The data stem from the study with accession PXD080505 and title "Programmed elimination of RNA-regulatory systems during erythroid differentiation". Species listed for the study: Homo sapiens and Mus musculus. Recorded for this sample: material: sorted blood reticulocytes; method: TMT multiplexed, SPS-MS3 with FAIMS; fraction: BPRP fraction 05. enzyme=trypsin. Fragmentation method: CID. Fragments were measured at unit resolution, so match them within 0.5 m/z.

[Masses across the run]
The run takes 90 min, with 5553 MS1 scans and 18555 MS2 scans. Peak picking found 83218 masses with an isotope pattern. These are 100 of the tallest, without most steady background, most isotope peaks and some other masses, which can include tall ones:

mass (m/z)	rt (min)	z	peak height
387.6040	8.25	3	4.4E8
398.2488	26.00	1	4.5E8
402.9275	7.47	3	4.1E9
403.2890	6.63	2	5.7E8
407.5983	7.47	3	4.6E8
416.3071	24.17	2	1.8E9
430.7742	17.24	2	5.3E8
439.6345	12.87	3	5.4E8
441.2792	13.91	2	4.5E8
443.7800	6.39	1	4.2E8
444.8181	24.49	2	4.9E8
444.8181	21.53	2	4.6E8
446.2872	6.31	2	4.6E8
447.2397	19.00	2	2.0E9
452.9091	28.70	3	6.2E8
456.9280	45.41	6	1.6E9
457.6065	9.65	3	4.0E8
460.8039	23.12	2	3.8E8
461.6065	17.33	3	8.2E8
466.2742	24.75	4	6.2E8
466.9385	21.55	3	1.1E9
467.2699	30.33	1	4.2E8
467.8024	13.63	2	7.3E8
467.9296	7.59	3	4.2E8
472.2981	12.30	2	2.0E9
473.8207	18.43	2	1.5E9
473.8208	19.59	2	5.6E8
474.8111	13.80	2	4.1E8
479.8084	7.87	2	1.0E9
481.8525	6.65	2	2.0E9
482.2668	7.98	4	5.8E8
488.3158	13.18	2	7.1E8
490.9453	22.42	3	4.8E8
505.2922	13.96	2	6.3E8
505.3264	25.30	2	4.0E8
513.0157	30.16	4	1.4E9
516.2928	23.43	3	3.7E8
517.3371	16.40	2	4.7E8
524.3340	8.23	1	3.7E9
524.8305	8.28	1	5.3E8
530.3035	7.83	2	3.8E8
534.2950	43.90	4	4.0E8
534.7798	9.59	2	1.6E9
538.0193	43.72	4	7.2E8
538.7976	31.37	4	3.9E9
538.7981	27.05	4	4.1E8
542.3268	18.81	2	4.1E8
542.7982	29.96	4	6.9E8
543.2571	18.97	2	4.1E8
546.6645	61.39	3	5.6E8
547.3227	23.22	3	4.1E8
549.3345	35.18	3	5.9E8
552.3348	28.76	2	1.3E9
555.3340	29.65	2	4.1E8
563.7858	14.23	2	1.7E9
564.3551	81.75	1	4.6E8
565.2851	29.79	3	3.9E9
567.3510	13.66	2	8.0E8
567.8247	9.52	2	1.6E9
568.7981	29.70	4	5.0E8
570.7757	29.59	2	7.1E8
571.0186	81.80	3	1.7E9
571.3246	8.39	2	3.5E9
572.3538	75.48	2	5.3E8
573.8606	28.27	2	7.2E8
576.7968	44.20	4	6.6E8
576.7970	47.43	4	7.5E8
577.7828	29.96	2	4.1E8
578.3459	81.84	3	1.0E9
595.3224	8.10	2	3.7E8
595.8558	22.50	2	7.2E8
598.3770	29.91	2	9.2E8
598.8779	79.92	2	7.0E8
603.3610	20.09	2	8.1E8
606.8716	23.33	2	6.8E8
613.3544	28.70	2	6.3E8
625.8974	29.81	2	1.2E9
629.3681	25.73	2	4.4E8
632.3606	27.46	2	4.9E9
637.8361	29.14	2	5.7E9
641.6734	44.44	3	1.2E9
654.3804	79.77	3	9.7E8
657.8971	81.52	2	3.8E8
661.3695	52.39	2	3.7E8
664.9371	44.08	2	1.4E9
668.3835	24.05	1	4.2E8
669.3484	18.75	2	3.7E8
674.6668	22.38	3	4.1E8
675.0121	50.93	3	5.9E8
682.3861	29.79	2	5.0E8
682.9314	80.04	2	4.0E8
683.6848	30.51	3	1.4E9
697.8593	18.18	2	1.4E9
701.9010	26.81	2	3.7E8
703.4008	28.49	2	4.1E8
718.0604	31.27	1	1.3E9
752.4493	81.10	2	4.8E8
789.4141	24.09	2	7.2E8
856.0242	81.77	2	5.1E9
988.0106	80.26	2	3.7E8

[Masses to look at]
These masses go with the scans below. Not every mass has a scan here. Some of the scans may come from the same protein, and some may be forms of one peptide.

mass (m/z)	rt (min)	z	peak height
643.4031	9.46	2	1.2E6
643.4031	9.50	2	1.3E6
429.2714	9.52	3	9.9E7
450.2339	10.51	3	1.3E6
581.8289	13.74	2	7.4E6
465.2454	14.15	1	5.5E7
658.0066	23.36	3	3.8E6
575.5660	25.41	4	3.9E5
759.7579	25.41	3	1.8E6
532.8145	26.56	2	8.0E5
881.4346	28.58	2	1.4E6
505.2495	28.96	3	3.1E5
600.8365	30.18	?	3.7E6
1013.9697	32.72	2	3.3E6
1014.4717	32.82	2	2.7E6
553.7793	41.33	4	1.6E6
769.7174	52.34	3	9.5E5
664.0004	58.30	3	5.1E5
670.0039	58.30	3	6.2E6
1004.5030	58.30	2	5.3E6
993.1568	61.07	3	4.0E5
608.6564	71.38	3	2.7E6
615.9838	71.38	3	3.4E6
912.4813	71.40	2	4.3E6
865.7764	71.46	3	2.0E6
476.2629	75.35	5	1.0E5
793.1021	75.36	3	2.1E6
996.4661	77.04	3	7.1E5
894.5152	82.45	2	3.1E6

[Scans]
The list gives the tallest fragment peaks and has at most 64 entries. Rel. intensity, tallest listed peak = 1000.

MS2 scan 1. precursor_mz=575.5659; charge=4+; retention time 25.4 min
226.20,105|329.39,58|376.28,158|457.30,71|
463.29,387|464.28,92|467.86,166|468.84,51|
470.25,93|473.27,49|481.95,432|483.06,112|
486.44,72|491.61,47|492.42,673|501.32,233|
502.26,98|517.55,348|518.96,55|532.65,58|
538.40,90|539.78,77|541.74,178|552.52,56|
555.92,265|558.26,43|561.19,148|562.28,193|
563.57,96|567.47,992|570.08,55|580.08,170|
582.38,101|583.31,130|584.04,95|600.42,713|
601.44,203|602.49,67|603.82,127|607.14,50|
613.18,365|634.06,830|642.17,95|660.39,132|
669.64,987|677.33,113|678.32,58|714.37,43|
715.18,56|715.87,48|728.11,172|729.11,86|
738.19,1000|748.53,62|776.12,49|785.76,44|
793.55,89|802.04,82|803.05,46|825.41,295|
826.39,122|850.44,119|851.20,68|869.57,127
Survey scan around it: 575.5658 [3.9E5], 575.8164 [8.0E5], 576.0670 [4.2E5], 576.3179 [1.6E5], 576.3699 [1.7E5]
Fragment annotation: no assignments
Ranked matches: unidentified

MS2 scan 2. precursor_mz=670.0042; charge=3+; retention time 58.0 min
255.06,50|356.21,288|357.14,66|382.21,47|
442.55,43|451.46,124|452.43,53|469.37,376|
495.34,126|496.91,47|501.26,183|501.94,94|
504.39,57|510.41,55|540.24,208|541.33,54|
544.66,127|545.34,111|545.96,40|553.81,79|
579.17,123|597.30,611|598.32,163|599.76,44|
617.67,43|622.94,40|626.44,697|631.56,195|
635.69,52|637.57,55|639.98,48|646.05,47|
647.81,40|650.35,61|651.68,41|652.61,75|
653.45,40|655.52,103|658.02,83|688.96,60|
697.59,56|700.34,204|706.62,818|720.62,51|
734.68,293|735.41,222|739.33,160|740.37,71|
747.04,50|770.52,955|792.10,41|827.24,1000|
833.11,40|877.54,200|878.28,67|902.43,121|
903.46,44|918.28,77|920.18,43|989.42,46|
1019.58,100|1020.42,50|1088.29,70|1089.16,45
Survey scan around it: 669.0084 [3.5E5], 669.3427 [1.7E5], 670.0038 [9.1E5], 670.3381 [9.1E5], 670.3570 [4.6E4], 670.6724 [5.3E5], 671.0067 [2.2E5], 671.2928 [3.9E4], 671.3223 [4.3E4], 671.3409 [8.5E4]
Fragment annotation:
255.06  y2
356.21  y3
357.14  y3 isotope
469.37  y4
495.34  y10^2+
540.24  y5
541.33  y5 isotope
544.66  y11^2+ or b8-18^2+
553.81  b8^2+
579.17  y6-18 or y12-18^2+
597.30  y6
598.32  y6 isotope
626.44  b9-18^2+
631.56  b3 or y13^2+
650.35  y7-18
706.62  b11^2+
734.68  b12^2+
739.33  y8
740.37  y8 isotope
770.52  b13^2+
827.24  b14^2+
877.54  b15^2+
902.43  y9 or b6-18
989.42  y10
1019.58  b7
1020.42  b7 isotope
Ranked matches:
1) [TMT6plex]-SWQDSSVSYAAGALTVH (prob. 0.99)

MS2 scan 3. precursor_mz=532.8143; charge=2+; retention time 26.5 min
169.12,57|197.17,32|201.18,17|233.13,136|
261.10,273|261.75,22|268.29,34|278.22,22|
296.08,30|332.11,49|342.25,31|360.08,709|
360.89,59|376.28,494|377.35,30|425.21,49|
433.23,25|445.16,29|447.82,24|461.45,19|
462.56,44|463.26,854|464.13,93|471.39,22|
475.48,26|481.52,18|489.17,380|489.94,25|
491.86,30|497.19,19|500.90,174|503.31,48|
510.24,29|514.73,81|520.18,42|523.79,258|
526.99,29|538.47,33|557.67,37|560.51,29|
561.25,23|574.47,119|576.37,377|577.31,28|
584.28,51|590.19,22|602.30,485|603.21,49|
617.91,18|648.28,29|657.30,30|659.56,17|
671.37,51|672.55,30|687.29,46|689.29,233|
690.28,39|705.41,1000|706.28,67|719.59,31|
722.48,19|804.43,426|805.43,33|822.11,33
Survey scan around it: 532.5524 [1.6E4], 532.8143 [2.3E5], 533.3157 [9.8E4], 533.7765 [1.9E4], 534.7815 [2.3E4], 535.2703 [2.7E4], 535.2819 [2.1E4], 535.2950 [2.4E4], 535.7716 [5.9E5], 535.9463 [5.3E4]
Fragment annotation:
233.13  a2
261.10  b2
332.11  a3
360.08  b3
360.89  b3 isotope
376.28  y1
377.35  y1 isotope
463.26  y2
464.13  y2 isotope
489.17  b4
523.79  parent-18^2+
576.37  y3
577.31  y3 isotope
584.28  b5-18
602.30  b5
603.21  b5 isotope
671.37  b6-18
687.29  y4-18
689.29  b6
690.28  b6 isotope
705.41  y4
706.28  y4 isotope
804.43  y5
805.43  y5 isotope
Ranked matches:
1) M[Oxidation]LVELSK[TMT6plex] (prob. 0.99)

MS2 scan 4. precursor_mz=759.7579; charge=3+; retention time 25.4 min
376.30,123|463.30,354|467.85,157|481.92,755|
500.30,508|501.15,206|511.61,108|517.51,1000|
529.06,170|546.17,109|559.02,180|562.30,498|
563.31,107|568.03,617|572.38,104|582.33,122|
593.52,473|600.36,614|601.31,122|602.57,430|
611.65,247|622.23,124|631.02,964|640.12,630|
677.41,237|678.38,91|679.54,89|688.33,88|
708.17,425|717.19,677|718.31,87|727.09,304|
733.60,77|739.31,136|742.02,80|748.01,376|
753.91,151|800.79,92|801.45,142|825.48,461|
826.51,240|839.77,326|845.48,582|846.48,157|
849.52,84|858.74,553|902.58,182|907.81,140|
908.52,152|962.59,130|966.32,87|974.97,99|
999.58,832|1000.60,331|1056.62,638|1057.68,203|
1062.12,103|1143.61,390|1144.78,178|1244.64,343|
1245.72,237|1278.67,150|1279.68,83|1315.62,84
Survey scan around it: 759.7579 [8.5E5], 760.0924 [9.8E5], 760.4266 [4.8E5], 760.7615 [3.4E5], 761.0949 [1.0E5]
Fragment annotation:
376.30  y1
463.30  y2
481.92  b7^2+
500.30  y8^2+
517.51  b8^2+
529.06  y9^2+
559.02  b9-18^2+
562.30  y3
563.31  y3 isotope
568.03  b9^2+
572.38  y10^2+ or a4
582.33  b4-18
600.36  b4
601.31  b4 isotope
611.65  b10^2+
631.02  b11-18^2+
640.12  b11^2+
677.41  y4
678.38  y4 isotope
688.33  b12^2+
717.19  b13^2+
727.09  y13^2+
753.91  parent-18^3+
800.79  b15^2+
825.48  b6
826.51  b6 isotope
839.77  y15^2+
845.48  y6
846.48  y6 isotope
849.52  b16-18^2+
858.74  b16^2+
902.58  y7
962.59  b7
974.97  y18^2+
999.58  y8
1000.60  y8 isotope
1056.62  y9
1057.68  y9 isotope
1143.61  y10
1144.78  y10 isotope
1244.64  y11
1245.72  y11 isotope
1278.67  b11
1279.68  b11 isotope
1315.62  y12
Ranked matches:
1) [TMT6plex]-VATVPQHATSGPGPADVSK[TMT6plex] (prob. 0.99)

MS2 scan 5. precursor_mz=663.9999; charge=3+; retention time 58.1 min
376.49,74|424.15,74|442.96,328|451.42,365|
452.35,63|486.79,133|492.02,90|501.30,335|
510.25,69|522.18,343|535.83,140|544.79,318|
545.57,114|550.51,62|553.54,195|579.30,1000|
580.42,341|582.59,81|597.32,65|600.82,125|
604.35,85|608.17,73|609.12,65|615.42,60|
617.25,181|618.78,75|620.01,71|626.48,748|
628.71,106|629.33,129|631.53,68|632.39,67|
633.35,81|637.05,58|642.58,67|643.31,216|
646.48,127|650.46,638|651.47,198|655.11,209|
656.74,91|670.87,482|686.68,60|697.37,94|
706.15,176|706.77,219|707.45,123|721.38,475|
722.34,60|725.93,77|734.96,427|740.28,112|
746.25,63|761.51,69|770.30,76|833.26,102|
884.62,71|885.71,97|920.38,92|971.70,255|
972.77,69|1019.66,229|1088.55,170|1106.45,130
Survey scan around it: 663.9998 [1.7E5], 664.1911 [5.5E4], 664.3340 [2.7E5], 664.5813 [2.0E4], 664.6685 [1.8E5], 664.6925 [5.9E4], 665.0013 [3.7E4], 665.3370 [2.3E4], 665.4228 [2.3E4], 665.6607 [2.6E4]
Compared with scan 2, the neutral mass is about 18.01 Da lighter. Recurring here: scan 2's b7, b11^2+, b12^2+ and b13^2+. Shifted by that mass: scan 2's y4 to 451.42, y5 to 522.18, y8 to 721.38, y10 to 971.70.
Fragment annotation:
442.96  y9^2+
451.42  y4
452.35  y4 isotope
522.18  y5
535.83  y11^2+
544.79  b8-18^2+
579.30  y6 or y12^2+
626.48  b9-18^2+
631.53  b3
650.46  y7
651.47  y7 isotope
670.87  b10^2+
697.37  b11-18^2+
706.77  b11^2+
721.38  y8
722.34  y8 isotope
725.93  b12-18^2+
734.96  b12^2+
746.25  b4
761.51  b13-18^2+
770.30  b13^2+
833.26  b5
884.62  y9
920.38  b6
971.70  y10
972.77  y10 isotope
1019.66  b7
1088.55  b8-18
1106.45  b8
Ranked matches:
1) [TMT6plex]-SWQDSSVSYAAGALT[Dehydrated]VH (prob. 0.85)

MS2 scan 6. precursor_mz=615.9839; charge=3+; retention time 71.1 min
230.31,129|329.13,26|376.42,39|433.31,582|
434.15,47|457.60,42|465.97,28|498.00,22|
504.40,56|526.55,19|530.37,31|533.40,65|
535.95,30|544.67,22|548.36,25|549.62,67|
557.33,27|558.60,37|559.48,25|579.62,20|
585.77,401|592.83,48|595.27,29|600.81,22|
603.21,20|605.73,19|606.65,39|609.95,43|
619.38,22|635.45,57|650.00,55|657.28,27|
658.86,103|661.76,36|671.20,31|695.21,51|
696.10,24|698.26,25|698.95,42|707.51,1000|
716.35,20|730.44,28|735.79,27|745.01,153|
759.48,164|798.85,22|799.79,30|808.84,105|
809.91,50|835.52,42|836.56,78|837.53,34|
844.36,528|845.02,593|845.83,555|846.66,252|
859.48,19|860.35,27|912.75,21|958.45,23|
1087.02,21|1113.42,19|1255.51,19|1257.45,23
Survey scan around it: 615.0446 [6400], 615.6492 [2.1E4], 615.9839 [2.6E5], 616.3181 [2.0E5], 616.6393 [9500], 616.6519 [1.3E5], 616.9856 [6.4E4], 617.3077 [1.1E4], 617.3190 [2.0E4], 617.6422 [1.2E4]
Fragment annotation:
376.42  y1
433.31  y2
434.15  y2 isotope
465.97  y6^2+
595.27  b7^2+
657.28  y4
707.51  b9^2+
730.44  b4
735.79  b10^2+
759.48  y10^2+
Ranked matches:
1) [TMT6plex]-VQC[Carbamidomethyl]LWC[Carbamidomethyl]LSDGK[TMT6plex] and a sodium ion in place of a proton (+21.982 Da), position not fixed by the fragments (prob. 0.40)

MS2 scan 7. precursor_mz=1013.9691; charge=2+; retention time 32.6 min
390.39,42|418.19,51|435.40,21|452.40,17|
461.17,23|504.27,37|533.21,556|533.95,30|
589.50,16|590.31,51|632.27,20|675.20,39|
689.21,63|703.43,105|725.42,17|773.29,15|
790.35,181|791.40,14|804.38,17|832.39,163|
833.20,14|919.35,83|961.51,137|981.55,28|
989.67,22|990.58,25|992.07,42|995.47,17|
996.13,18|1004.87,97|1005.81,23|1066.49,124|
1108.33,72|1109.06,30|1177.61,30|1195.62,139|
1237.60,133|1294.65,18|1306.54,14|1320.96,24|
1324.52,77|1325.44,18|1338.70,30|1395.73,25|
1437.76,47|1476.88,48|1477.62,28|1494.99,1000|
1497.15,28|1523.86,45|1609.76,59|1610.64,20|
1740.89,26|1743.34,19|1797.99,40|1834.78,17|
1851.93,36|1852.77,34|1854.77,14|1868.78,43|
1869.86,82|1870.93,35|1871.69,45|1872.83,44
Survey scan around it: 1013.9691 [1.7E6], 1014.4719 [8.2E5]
Fragment annotation:
418.19  b2
504.27  y5
533.21  b3
533.95  y10^2+
590.31  b4
632.27  y6
689.21  y7
703.43  b5
790.35  y8
791.40  y8 isotope
832.39  b6
833.20  b6 isotope
919.35  y9
961.51  b7
1004.87  parent-18^2+
1066.49  y10
1177.61  y11-18
1195.62  y11
1237.60  b9
1324.52  y12
1325.44  y12 isotope
1338.70  b10
1395.73  b11
1437.76  y13
1476.88  y14-18
1477.62  y14-17
1494.99  y14
1523.86  b12
1740.89  y16
1834.78  b16-18
Ranked matches:
1) [TMT6plex]-GMDGIEEFETGQGGSQR (prob. 0.99)

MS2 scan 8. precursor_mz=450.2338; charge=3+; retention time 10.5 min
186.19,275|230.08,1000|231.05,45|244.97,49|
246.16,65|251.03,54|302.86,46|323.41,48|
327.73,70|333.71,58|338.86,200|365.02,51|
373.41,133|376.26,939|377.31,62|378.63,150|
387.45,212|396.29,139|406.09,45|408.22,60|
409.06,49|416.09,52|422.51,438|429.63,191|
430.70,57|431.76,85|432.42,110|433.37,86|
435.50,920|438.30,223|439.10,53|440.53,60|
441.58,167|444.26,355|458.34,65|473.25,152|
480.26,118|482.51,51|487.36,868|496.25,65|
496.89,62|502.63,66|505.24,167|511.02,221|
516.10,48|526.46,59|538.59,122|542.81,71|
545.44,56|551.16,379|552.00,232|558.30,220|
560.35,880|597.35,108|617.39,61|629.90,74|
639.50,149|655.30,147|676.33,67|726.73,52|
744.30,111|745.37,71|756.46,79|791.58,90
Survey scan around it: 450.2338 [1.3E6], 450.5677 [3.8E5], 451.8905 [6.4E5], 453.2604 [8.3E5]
Fragment annotation: no assignments
Ranked matches: no peptide assigned

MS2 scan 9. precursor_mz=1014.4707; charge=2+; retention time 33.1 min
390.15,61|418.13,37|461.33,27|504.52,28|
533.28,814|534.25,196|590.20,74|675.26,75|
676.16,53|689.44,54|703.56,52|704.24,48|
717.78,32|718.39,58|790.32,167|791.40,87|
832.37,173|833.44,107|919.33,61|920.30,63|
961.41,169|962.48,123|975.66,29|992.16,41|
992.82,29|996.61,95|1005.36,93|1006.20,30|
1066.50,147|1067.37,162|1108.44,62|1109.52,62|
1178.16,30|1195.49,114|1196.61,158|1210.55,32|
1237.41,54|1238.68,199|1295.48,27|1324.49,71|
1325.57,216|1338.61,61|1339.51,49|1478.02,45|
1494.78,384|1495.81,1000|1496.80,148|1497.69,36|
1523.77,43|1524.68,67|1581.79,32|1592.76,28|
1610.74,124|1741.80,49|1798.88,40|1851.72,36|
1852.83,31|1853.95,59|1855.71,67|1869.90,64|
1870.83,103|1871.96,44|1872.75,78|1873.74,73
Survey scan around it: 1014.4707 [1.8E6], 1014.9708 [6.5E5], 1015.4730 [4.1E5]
Fragment annotation:
418.13  b2
533.28  b3
534.25  b3 isotope
590.20  b4
675.26  a5
689.44  y7
790.32  y8
791.40  y8 isotope
832.37  b6
833.44  b6 isotope
919.33  y9
961.41  b7
962.48  b7 isotope
1066.50  y10
1108.44  b8
1195.49  y11
1237.41  b9
1324.49  y12
1338.61  b10
1339.51  b10 isotope
1494.78  y14
1523.77  b12
1852.83  b16
Ranked matches:
1) [TMT6plex]-GMDGIEEFETGQGGSQR as its M+1 isotope (prob. 0.99)

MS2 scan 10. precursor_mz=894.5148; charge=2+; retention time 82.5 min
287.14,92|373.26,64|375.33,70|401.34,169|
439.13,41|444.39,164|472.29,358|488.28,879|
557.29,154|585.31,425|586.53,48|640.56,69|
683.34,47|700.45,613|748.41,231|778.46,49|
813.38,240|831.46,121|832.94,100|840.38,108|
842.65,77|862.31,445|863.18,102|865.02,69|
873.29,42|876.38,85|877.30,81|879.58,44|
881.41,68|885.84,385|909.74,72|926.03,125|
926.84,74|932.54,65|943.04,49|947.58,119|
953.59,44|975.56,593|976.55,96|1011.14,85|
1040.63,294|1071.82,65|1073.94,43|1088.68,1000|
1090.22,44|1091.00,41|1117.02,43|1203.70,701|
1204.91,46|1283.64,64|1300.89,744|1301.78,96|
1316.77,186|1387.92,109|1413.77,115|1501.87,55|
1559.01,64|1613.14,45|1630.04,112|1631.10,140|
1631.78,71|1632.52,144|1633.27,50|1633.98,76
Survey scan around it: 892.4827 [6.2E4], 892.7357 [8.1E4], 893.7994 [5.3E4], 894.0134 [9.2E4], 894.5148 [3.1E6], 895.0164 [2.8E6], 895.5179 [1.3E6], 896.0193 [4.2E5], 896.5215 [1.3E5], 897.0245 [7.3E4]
Fragment annotation:
287.14  b1
373.26  a2
375.33  y3
401.34  b2
444.39  a3
472.29  b3
488.28  y4
557.29  a4
585.31  b4
683.34  y6-17
700.45  y6
748.41  b5
813.38  y7
862.31  b6
863.18  b6 isotope
885.84  parent-18^2+
947.58  a7
975.56  b7
976.55  b7 isotope
1040.63  y9
1088.68  b8
1203.70  y10
1283.64  b10-17
1300.89  b10
1301.78  b10 isotope
1316.77  y11
1387.92  y12
1413.77  b11
1501.87  y13
Ranked matches:
1) [TMT6plex]-GNAIYNLLPDIISR (prob. 0.99)

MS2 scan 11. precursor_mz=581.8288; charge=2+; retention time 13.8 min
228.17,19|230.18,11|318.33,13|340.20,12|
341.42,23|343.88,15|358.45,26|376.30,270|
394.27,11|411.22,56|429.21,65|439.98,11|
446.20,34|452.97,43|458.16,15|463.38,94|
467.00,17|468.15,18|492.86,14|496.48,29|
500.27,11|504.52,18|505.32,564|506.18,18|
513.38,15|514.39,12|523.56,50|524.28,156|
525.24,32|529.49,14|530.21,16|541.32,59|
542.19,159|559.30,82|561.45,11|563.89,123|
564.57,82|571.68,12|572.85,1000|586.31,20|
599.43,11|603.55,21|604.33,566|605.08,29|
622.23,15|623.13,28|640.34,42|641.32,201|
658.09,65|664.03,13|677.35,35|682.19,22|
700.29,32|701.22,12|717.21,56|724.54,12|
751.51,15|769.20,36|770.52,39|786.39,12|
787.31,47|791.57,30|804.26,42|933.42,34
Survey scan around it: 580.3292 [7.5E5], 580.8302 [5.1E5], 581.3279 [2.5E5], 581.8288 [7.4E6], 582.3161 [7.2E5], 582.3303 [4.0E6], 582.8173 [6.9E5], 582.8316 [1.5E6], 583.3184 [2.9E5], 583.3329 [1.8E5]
Fragment annotation:
376.30  y1
429.21  b4-17
446.20  b4
505.32  y2
506.18  y2 isotope
541.32  b5-18
542.19  b5-17
559.30  b5
572.85  parent-18^2+
586.31  y3-18
604.33  y3
640.34  b6-18
641.32  b6-17
769.20  b7-18
787.31  b7
933.42  y6
Ranked matches:
1) QTESLVEK[TMT6plex] (prob. 0.99)

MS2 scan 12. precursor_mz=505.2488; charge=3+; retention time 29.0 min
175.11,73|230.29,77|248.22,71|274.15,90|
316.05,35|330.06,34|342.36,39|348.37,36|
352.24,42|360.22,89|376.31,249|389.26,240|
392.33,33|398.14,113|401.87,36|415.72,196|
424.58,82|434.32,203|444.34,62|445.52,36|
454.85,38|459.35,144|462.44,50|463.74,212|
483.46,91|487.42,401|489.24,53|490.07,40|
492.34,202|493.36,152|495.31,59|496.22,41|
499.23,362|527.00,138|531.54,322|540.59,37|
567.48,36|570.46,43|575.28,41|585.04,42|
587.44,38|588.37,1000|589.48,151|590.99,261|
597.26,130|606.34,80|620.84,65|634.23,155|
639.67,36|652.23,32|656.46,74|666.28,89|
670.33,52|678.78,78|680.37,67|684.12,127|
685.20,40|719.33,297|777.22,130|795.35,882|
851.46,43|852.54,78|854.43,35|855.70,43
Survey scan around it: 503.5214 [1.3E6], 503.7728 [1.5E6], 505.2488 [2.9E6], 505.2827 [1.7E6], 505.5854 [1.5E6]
Fragment annotation:
175.11  y1
274.15  y2
360.22  b5^2+
389.26  y6-18^2+
398.14  y6^2+
415.72  b6^2+
434.32  y3
444.34  b2
459.35  b7^2+
463.74  y7^2+
492.34  y8^2+
499.23  parent-18^3+
588.37  b4
589.48  b4 isotope
597.26  y4
620.84  b9^2+
666.28  y5-18
670.33  b10^2+
719.33  b5
795.35  y6
Ranked matches:
1) [TMT6plex]-TLSGME[Dehydrated]SYC[Carbamidomethyl]VR (prob. 0.80)
2) [TMT6plex]-TLSGMES[Dehydrated]YC[Carbamidomethyl]VR (prob. 0.10)
Same sequence; the site is what is uncertain.

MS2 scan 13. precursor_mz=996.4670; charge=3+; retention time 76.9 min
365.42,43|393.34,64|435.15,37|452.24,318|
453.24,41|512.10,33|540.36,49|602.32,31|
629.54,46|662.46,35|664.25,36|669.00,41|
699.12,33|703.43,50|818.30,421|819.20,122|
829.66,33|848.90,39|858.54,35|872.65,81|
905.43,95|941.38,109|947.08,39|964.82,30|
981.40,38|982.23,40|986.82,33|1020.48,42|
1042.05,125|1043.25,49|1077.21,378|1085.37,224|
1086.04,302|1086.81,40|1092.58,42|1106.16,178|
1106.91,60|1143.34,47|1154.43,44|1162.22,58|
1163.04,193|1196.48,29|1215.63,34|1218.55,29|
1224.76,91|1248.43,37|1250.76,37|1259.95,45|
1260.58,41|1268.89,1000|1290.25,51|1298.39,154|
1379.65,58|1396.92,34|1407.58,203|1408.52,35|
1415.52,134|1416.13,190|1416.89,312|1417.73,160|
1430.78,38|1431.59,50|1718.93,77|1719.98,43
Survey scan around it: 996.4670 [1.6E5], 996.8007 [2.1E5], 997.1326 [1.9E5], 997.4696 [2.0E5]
Fragment annotation:
393.34  b1
435.15  y3-17
452.24  y3
540.36  b2
662.46  y11^2+
664.25  y5
703.43  b3
818.30  b4
819.20  b4 isotope
905.43  y7
941.38  y17^2+
1042.05  b16^2+
1085.37  y19^2+
1106.16  b17^2+
1143.34  y20^2+
1163.04  b18^2+
1215.63  y21-18^2+
1224.76  y21^2+
1268.89  b20^2+
1298.39  y22^2+
1407.58  b22^2+
Ranked matches:
1) [TMT6plex]-YFYDQC[Carbamidomethyl]PAVAGYGPIEQLPDYNR with a sodium ion in place of a proton (+21.982 Da) (unlocalised) (prob. 0.40)

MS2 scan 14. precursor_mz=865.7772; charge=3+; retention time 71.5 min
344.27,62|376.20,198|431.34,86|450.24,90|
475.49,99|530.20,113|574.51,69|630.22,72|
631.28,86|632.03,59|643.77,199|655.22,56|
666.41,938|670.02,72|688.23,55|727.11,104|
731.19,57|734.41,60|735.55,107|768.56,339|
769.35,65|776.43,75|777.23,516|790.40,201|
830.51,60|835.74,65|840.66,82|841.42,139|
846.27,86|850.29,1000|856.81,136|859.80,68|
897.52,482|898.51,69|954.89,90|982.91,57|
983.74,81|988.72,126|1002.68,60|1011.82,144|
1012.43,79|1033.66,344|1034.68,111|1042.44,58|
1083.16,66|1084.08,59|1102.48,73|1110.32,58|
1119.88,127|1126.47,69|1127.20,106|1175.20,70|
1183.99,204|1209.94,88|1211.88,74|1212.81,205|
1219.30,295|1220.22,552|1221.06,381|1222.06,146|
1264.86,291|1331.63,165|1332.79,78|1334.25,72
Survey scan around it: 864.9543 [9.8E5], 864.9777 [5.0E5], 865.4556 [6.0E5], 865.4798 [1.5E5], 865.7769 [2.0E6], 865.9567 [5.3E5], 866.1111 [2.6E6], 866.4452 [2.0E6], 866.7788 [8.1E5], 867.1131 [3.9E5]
Fragment annotation: no assignments
Ranked matches: no peptide assigned

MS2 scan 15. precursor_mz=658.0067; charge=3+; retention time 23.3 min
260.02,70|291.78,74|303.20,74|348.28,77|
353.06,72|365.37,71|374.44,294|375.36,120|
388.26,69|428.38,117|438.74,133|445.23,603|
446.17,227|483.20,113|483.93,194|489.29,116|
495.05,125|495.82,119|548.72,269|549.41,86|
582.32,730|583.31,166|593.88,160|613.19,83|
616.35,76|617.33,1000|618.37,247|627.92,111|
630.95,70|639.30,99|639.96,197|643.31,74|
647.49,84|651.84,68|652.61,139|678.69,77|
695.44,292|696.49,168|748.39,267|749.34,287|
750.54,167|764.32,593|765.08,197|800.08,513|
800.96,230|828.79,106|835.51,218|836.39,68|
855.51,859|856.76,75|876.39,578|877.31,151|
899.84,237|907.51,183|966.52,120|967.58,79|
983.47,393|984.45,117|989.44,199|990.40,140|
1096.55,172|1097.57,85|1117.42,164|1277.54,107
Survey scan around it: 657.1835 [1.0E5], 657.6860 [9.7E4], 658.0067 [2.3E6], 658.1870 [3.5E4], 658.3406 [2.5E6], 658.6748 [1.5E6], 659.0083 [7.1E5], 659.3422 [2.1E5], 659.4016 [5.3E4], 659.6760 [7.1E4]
Fragment annotation:
291.78  y5^2+
303.20  y2
348.28  y6^2+
388.26  b2
428.38  y7^2+
445.23  y4
446.17  y4 isotope
489.29  b3
548.72  y9^2+
582.32  y5
583.31  y5 isotope
613.19  y10^2+
617.33  b4
618.37  b4 isotope
639.30  b9^2+
695.44  y6
696.49  y6 isotope
748.39  b5
764.32  b11^2+
800.08  b12^2+
828.79  y14^2+
835.51  b13^2+
855.51  y7
876.39  b6
877.31  b6 isotope
899.84  b14^2+
983.47  y8
984.45  y8 isotope
989.44  b7
990.40  b7 isotope
1096.55  y9
1097.57  y9 isotope
1277.54  b9
Ranked matches:
1) [TMT6plex]-SATQMQLQC[Carbamidomethyl]LHAAQR (prob. 0.99)

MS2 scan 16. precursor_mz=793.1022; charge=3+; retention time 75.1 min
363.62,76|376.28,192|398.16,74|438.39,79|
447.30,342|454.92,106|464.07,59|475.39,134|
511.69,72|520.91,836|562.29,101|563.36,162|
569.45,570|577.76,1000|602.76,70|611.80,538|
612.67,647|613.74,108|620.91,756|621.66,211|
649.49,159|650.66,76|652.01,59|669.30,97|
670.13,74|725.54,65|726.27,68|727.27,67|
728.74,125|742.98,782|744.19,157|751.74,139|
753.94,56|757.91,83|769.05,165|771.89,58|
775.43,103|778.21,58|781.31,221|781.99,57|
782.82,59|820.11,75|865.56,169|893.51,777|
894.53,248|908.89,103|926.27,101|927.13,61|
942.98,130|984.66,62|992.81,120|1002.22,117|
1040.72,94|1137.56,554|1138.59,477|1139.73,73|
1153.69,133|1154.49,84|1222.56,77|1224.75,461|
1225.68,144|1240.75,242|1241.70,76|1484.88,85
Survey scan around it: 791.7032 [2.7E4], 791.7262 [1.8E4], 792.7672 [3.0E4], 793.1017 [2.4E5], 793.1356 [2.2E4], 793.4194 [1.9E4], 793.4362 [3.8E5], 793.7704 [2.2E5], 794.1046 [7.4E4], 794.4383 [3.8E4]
Fragment annotation:
376.28  y1
447.30  y6^2+
464.07  b7^2+
475.39  y2
520.91  b8^2+ or y7^2+
562.29  y3
569.45  y8^2+
577.76  b9^2+
611.80  b10-18^2+
620.91  b10^2+
649.49  y4
650.66  y4 isotope
669.30  y10^2+ or b11^2+
742.98  b12^2+
893.51  y6
894.53  y6 isotope
908.89  b15^2+
942.98  b16-18^2+
992.81  b17-18^2+
1040.72  y7 or b8
1137.56  y8
1138.59  y8 isotope
1153.69  b9
1154.49  b9 isotope
1224.75  y9
1225.68  y9 isotope
1240.75  b10
1241.70  b10 isotope
1484.88  b12
Ranked matches:
1) [TMT6plex]-GSHTNSINISPFPFSSVK[TMT6plex] (prob. 0.99)

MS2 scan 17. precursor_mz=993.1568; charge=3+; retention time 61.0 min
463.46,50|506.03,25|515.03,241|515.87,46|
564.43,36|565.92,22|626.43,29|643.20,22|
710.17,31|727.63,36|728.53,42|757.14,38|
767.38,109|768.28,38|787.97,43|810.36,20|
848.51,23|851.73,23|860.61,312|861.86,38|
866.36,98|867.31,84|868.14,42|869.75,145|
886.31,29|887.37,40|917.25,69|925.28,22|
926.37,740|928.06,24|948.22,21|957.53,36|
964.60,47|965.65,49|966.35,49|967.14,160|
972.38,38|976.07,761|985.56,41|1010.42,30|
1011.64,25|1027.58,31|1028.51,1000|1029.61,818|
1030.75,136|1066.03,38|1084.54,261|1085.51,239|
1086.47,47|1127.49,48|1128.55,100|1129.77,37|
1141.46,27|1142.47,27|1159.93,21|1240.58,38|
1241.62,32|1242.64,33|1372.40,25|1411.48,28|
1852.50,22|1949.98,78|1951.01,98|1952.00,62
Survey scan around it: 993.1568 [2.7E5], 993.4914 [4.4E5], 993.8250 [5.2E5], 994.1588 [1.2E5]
Fragment annotation:
463.46  y2
515.03  y7^2+
564.43  y8^2+
626.43  y3
787.97  b14^2+
860.61  b15-18^2+
869.75  b15^2+
886.31  b6
926.37  b16^2+
985.56  b7
1010.42  y7-18
1028.51  y7
1029.61  y7 isotope
1084.54  b8
1127.49  y8
1141.46  b9
1949.98  b17
1951.01  b17 isotope
Ranked matches:
1) [TMT6plex]-SYGGYEVVGGSSDSYLVPGM[Oxidation]TYSK[TMT6plex] (prob. 0.98)

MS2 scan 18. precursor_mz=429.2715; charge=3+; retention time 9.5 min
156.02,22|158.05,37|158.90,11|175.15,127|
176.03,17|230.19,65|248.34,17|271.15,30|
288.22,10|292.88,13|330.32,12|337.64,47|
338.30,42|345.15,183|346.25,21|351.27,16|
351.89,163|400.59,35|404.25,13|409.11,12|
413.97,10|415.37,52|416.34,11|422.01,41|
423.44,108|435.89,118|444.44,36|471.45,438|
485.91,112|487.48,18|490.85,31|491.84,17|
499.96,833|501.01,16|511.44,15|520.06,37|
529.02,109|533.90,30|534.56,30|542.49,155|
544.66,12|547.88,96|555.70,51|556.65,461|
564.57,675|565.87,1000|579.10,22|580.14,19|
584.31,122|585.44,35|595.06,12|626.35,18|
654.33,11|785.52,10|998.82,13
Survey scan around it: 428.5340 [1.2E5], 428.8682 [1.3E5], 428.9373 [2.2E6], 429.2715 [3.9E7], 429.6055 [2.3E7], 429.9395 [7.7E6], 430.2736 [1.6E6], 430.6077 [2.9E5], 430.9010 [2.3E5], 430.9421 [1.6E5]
Fragment annotation:
158.05  y1-17
175.15  y1
271.15  y2-17
345.15  b1
351.89  b2^2+
423.44  parent-18^3+
435.89  b4^2+
471.45  y6^2+
490.85  b5-18^2+
499.96  b5^2+
556.65  b6^2+
584.31  y5
585.44  y5 isotope
Ranked matches:
1) [TMT6plex]-DK[TMT6plex]PAQIR (prob. 0.90)

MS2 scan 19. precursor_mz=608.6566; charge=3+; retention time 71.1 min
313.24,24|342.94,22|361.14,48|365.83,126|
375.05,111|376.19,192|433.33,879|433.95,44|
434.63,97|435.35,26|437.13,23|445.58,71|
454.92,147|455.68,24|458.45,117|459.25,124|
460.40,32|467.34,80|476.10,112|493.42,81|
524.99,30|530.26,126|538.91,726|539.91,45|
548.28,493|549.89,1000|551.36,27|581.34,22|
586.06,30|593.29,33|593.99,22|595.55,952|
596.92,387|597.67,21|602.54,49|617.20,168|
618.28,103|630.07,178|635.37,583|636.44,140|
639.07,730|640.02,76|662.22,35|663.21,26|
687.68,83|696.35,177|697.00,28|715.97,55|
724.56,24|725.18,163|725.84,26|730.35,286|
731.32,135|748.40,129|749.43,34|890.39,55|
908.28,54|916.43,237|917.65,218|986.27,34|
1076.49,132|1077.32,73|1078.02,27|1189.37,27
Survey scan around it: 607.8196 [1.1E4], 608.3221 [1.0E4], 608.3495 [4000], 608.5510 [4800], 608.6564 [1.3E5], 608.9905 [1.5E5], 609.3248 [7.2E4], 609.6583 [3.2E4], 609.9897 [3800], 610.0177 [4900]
Fragment annotation:
365.83  y5-18^2+ or b4^2+
375.05  y5^2+
376.19  y1
433.33  y2
454.92  y6^2+
538.91  b6^2+
548.28  y3
595.55  b7^2+
617.20  b3
630.07  b8-18^2+
635.37  y4
636.44  y4 isotope
639.07  b8^2+
696.35  b9^2+
725.18  b10^2+
730.35  b4
731.32  b4 isotope
748.40  y5 or y10^2+
890.39  y6-18
916.43  b5
1076.49  b6
1077.32  b6 isotope
Ranked matches:
1) [TMT6plex]-VQC[Carbamidomethyl]LWC[Carbamidomethyl]LSDGK[TMT6plex] (prob. 0.99)

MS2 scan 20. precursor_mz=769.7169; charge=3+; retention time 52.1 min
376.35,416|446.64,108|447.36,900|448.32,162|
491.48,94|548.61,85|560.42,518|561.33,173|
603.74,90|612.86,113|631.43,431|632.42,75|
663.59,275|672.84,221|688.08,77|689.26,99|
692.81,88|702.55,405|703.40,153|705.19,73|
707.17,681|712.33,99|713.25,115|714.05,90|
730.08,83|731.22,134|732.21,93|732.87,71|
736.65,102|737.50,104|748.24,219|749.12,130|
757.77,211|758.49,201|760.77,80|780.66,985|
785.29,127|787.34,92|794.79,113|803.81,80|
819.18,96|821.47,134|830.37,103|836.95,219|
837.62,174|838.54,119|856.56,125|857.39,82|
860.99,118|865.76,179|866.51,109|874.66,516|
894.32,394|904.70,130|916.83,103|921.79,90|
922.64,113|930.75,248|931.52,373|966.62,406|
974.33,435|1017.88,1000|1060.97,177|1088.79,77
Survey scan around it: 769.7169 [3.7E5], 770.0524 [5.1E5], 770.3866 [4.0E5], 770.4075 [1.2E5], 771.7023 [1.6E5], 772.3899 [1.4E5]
Fragment annotation:
376.35  y1
447.36  y2
448.32  y2 isotope
491.48  y8^2+
560.42  y3
561.33  y3 isotope
612.86  y10^2+
631.43  y4
632.42  y4 isotope
663.59  y11^2+
702.55  y5
703.40  y5 isotope
707.17  y12^2+
780.66  y13^2+
803.81  b14^2+
836.95  y14^2+
874.66  b16^2+
894.32  y15^2+
966.62  b18^2+
974.33  y16^2+
1017.88  y17^2+
1060.97  y18^2+
Ranked matches:
1) WSSC[Carbamidomethyl]NIFSTQDHAAAAIAK[TMT6plex] (prob. 0.99)

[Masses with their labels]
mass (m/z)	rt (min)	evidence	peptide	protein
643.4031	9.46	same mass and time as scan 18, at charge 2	[TMT6plex]-DK[TMT6plex]PAQIR	-
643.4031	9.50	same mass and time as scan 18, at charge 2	[TMT6plex]-DK[TMT6plex]PAQIR	-
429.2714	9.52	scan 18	[TMT6plex]-DK[TMT6plex]PAQIR	-
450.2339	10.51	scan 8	unknown	-
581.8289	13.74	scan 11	QTESLVEK[TMT6plex]	Ncapd2
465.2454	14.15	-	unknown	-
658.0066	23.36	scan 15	[TMT6plex]-SATQMQLQC[Carbamidomethyl]LHAAQR	Ercc6l
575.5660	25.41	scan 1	unknown	-
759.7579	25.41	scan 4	[TMT6plex]-VATVPQHATSGPGPADVSK[TMT6plex]	Flna
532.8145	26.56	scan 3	M[Oxidation]LVELSK[TMT6plex]	Cct4
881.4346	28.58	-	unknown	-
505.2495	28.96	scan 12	[TMT6plex]-TLSGME[Dehydrated]SYC[Carbamidomethyl]VR (site uncertain)	Cct4
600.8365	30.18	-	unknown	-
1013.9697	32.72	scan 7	[TMT6plex]-GMDGIEEFETGQGGSQR	Ncapd2
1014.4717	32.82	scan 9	[TMT6plex]-GMDGIEEFETGQGGSQR as its M+1 isotope	Ncapd2
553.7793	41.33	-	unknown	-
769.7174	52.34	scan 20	WSSC[Carbamidomethyl]NIFSTQDHAAAAIAK[TMT6plex]	Ahcy
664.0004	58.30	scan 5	[TMT6plex]-SWQDSSVSYAAGALT[Dehydrated]VH	Memo1
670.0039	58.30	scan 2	[TMT6plex]-SWQDSSVSYAAGALTVH	Memo1
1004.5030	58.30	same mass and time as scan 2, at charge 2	[TMT6plex]-SWQDSSVSYAAGALTVH	Memo1
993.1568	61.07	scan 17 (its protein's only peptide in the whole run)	[TMT6plex]-SYGGYEVVGGSSDSYLVPGM[Oxidation]TYSK[TMT6plex]	CDSN of Homo sapiens, a contaminant (rests on one peptide)
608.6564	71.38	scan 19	[TMT6plex]-VQC[Carbamidomethyl]LWC[Carbamidomethyl]LSDGK[TMT6plex]	Wdr26
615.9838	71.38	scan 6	[TMT6plex]-VQC[Carbamidomethyl]LWC[Carbamidomethyl]LSDGK[TMT6plex] + a sodium ion in place of a proton (+21.982 Da) (site open) (only a guess)	Wdr26, if the peptide is right
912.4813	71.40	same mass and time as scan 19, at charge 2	[TMT6plex]-VQC[Carbamidomethyl]LWC[Carbamidomethyl]LSDGK[TMT6plex]	Wdr26
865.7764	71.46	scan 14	unknown	-
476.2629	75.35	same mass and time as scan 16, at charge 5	[TMT6plex]-GSHTNSINISPFPFSSVK[TMT6plex]	Ercc6l
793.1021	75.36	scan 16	[TMT6plex]-GSHTNSINISPFPFSSVK[TMT6plex]	Ercc6l
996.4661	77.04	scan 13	[TMT6plex]-YFYDQC[Carbamidomethyl]PAVAGYGPIEQLPDYNR with a sodium ion in place of a proton (+21.982 Da); the site is not settled (only a guess)	Uqcrc1, if the peptide is right
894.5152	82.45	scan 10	[TMT6plex]-GNAIYNLLPDIISR	Ncapd2

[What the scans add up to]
- Scans 3 and 12: 2 peptides of T-complex protein 1 subunit delta (Cct4, P80315). These scans cover residues 90-96 and 442-452 of its 539 residues.
- Scans 7, 9, 10 and 11: 3 peptides of Condensin complex subunit 1 (Ncapd2, Q8K2Z4). These scans cover residues 1150-1163, 1192-1199 and 1286-1302 of its 1392 residues.
- Scans 15 and 16: 2 peptides of DNA excision repair protein ERCC-6-like (Ercc6l, Q8BHK9). These scans cover residues 639-653 and 1034-1051 of its 1240 residues.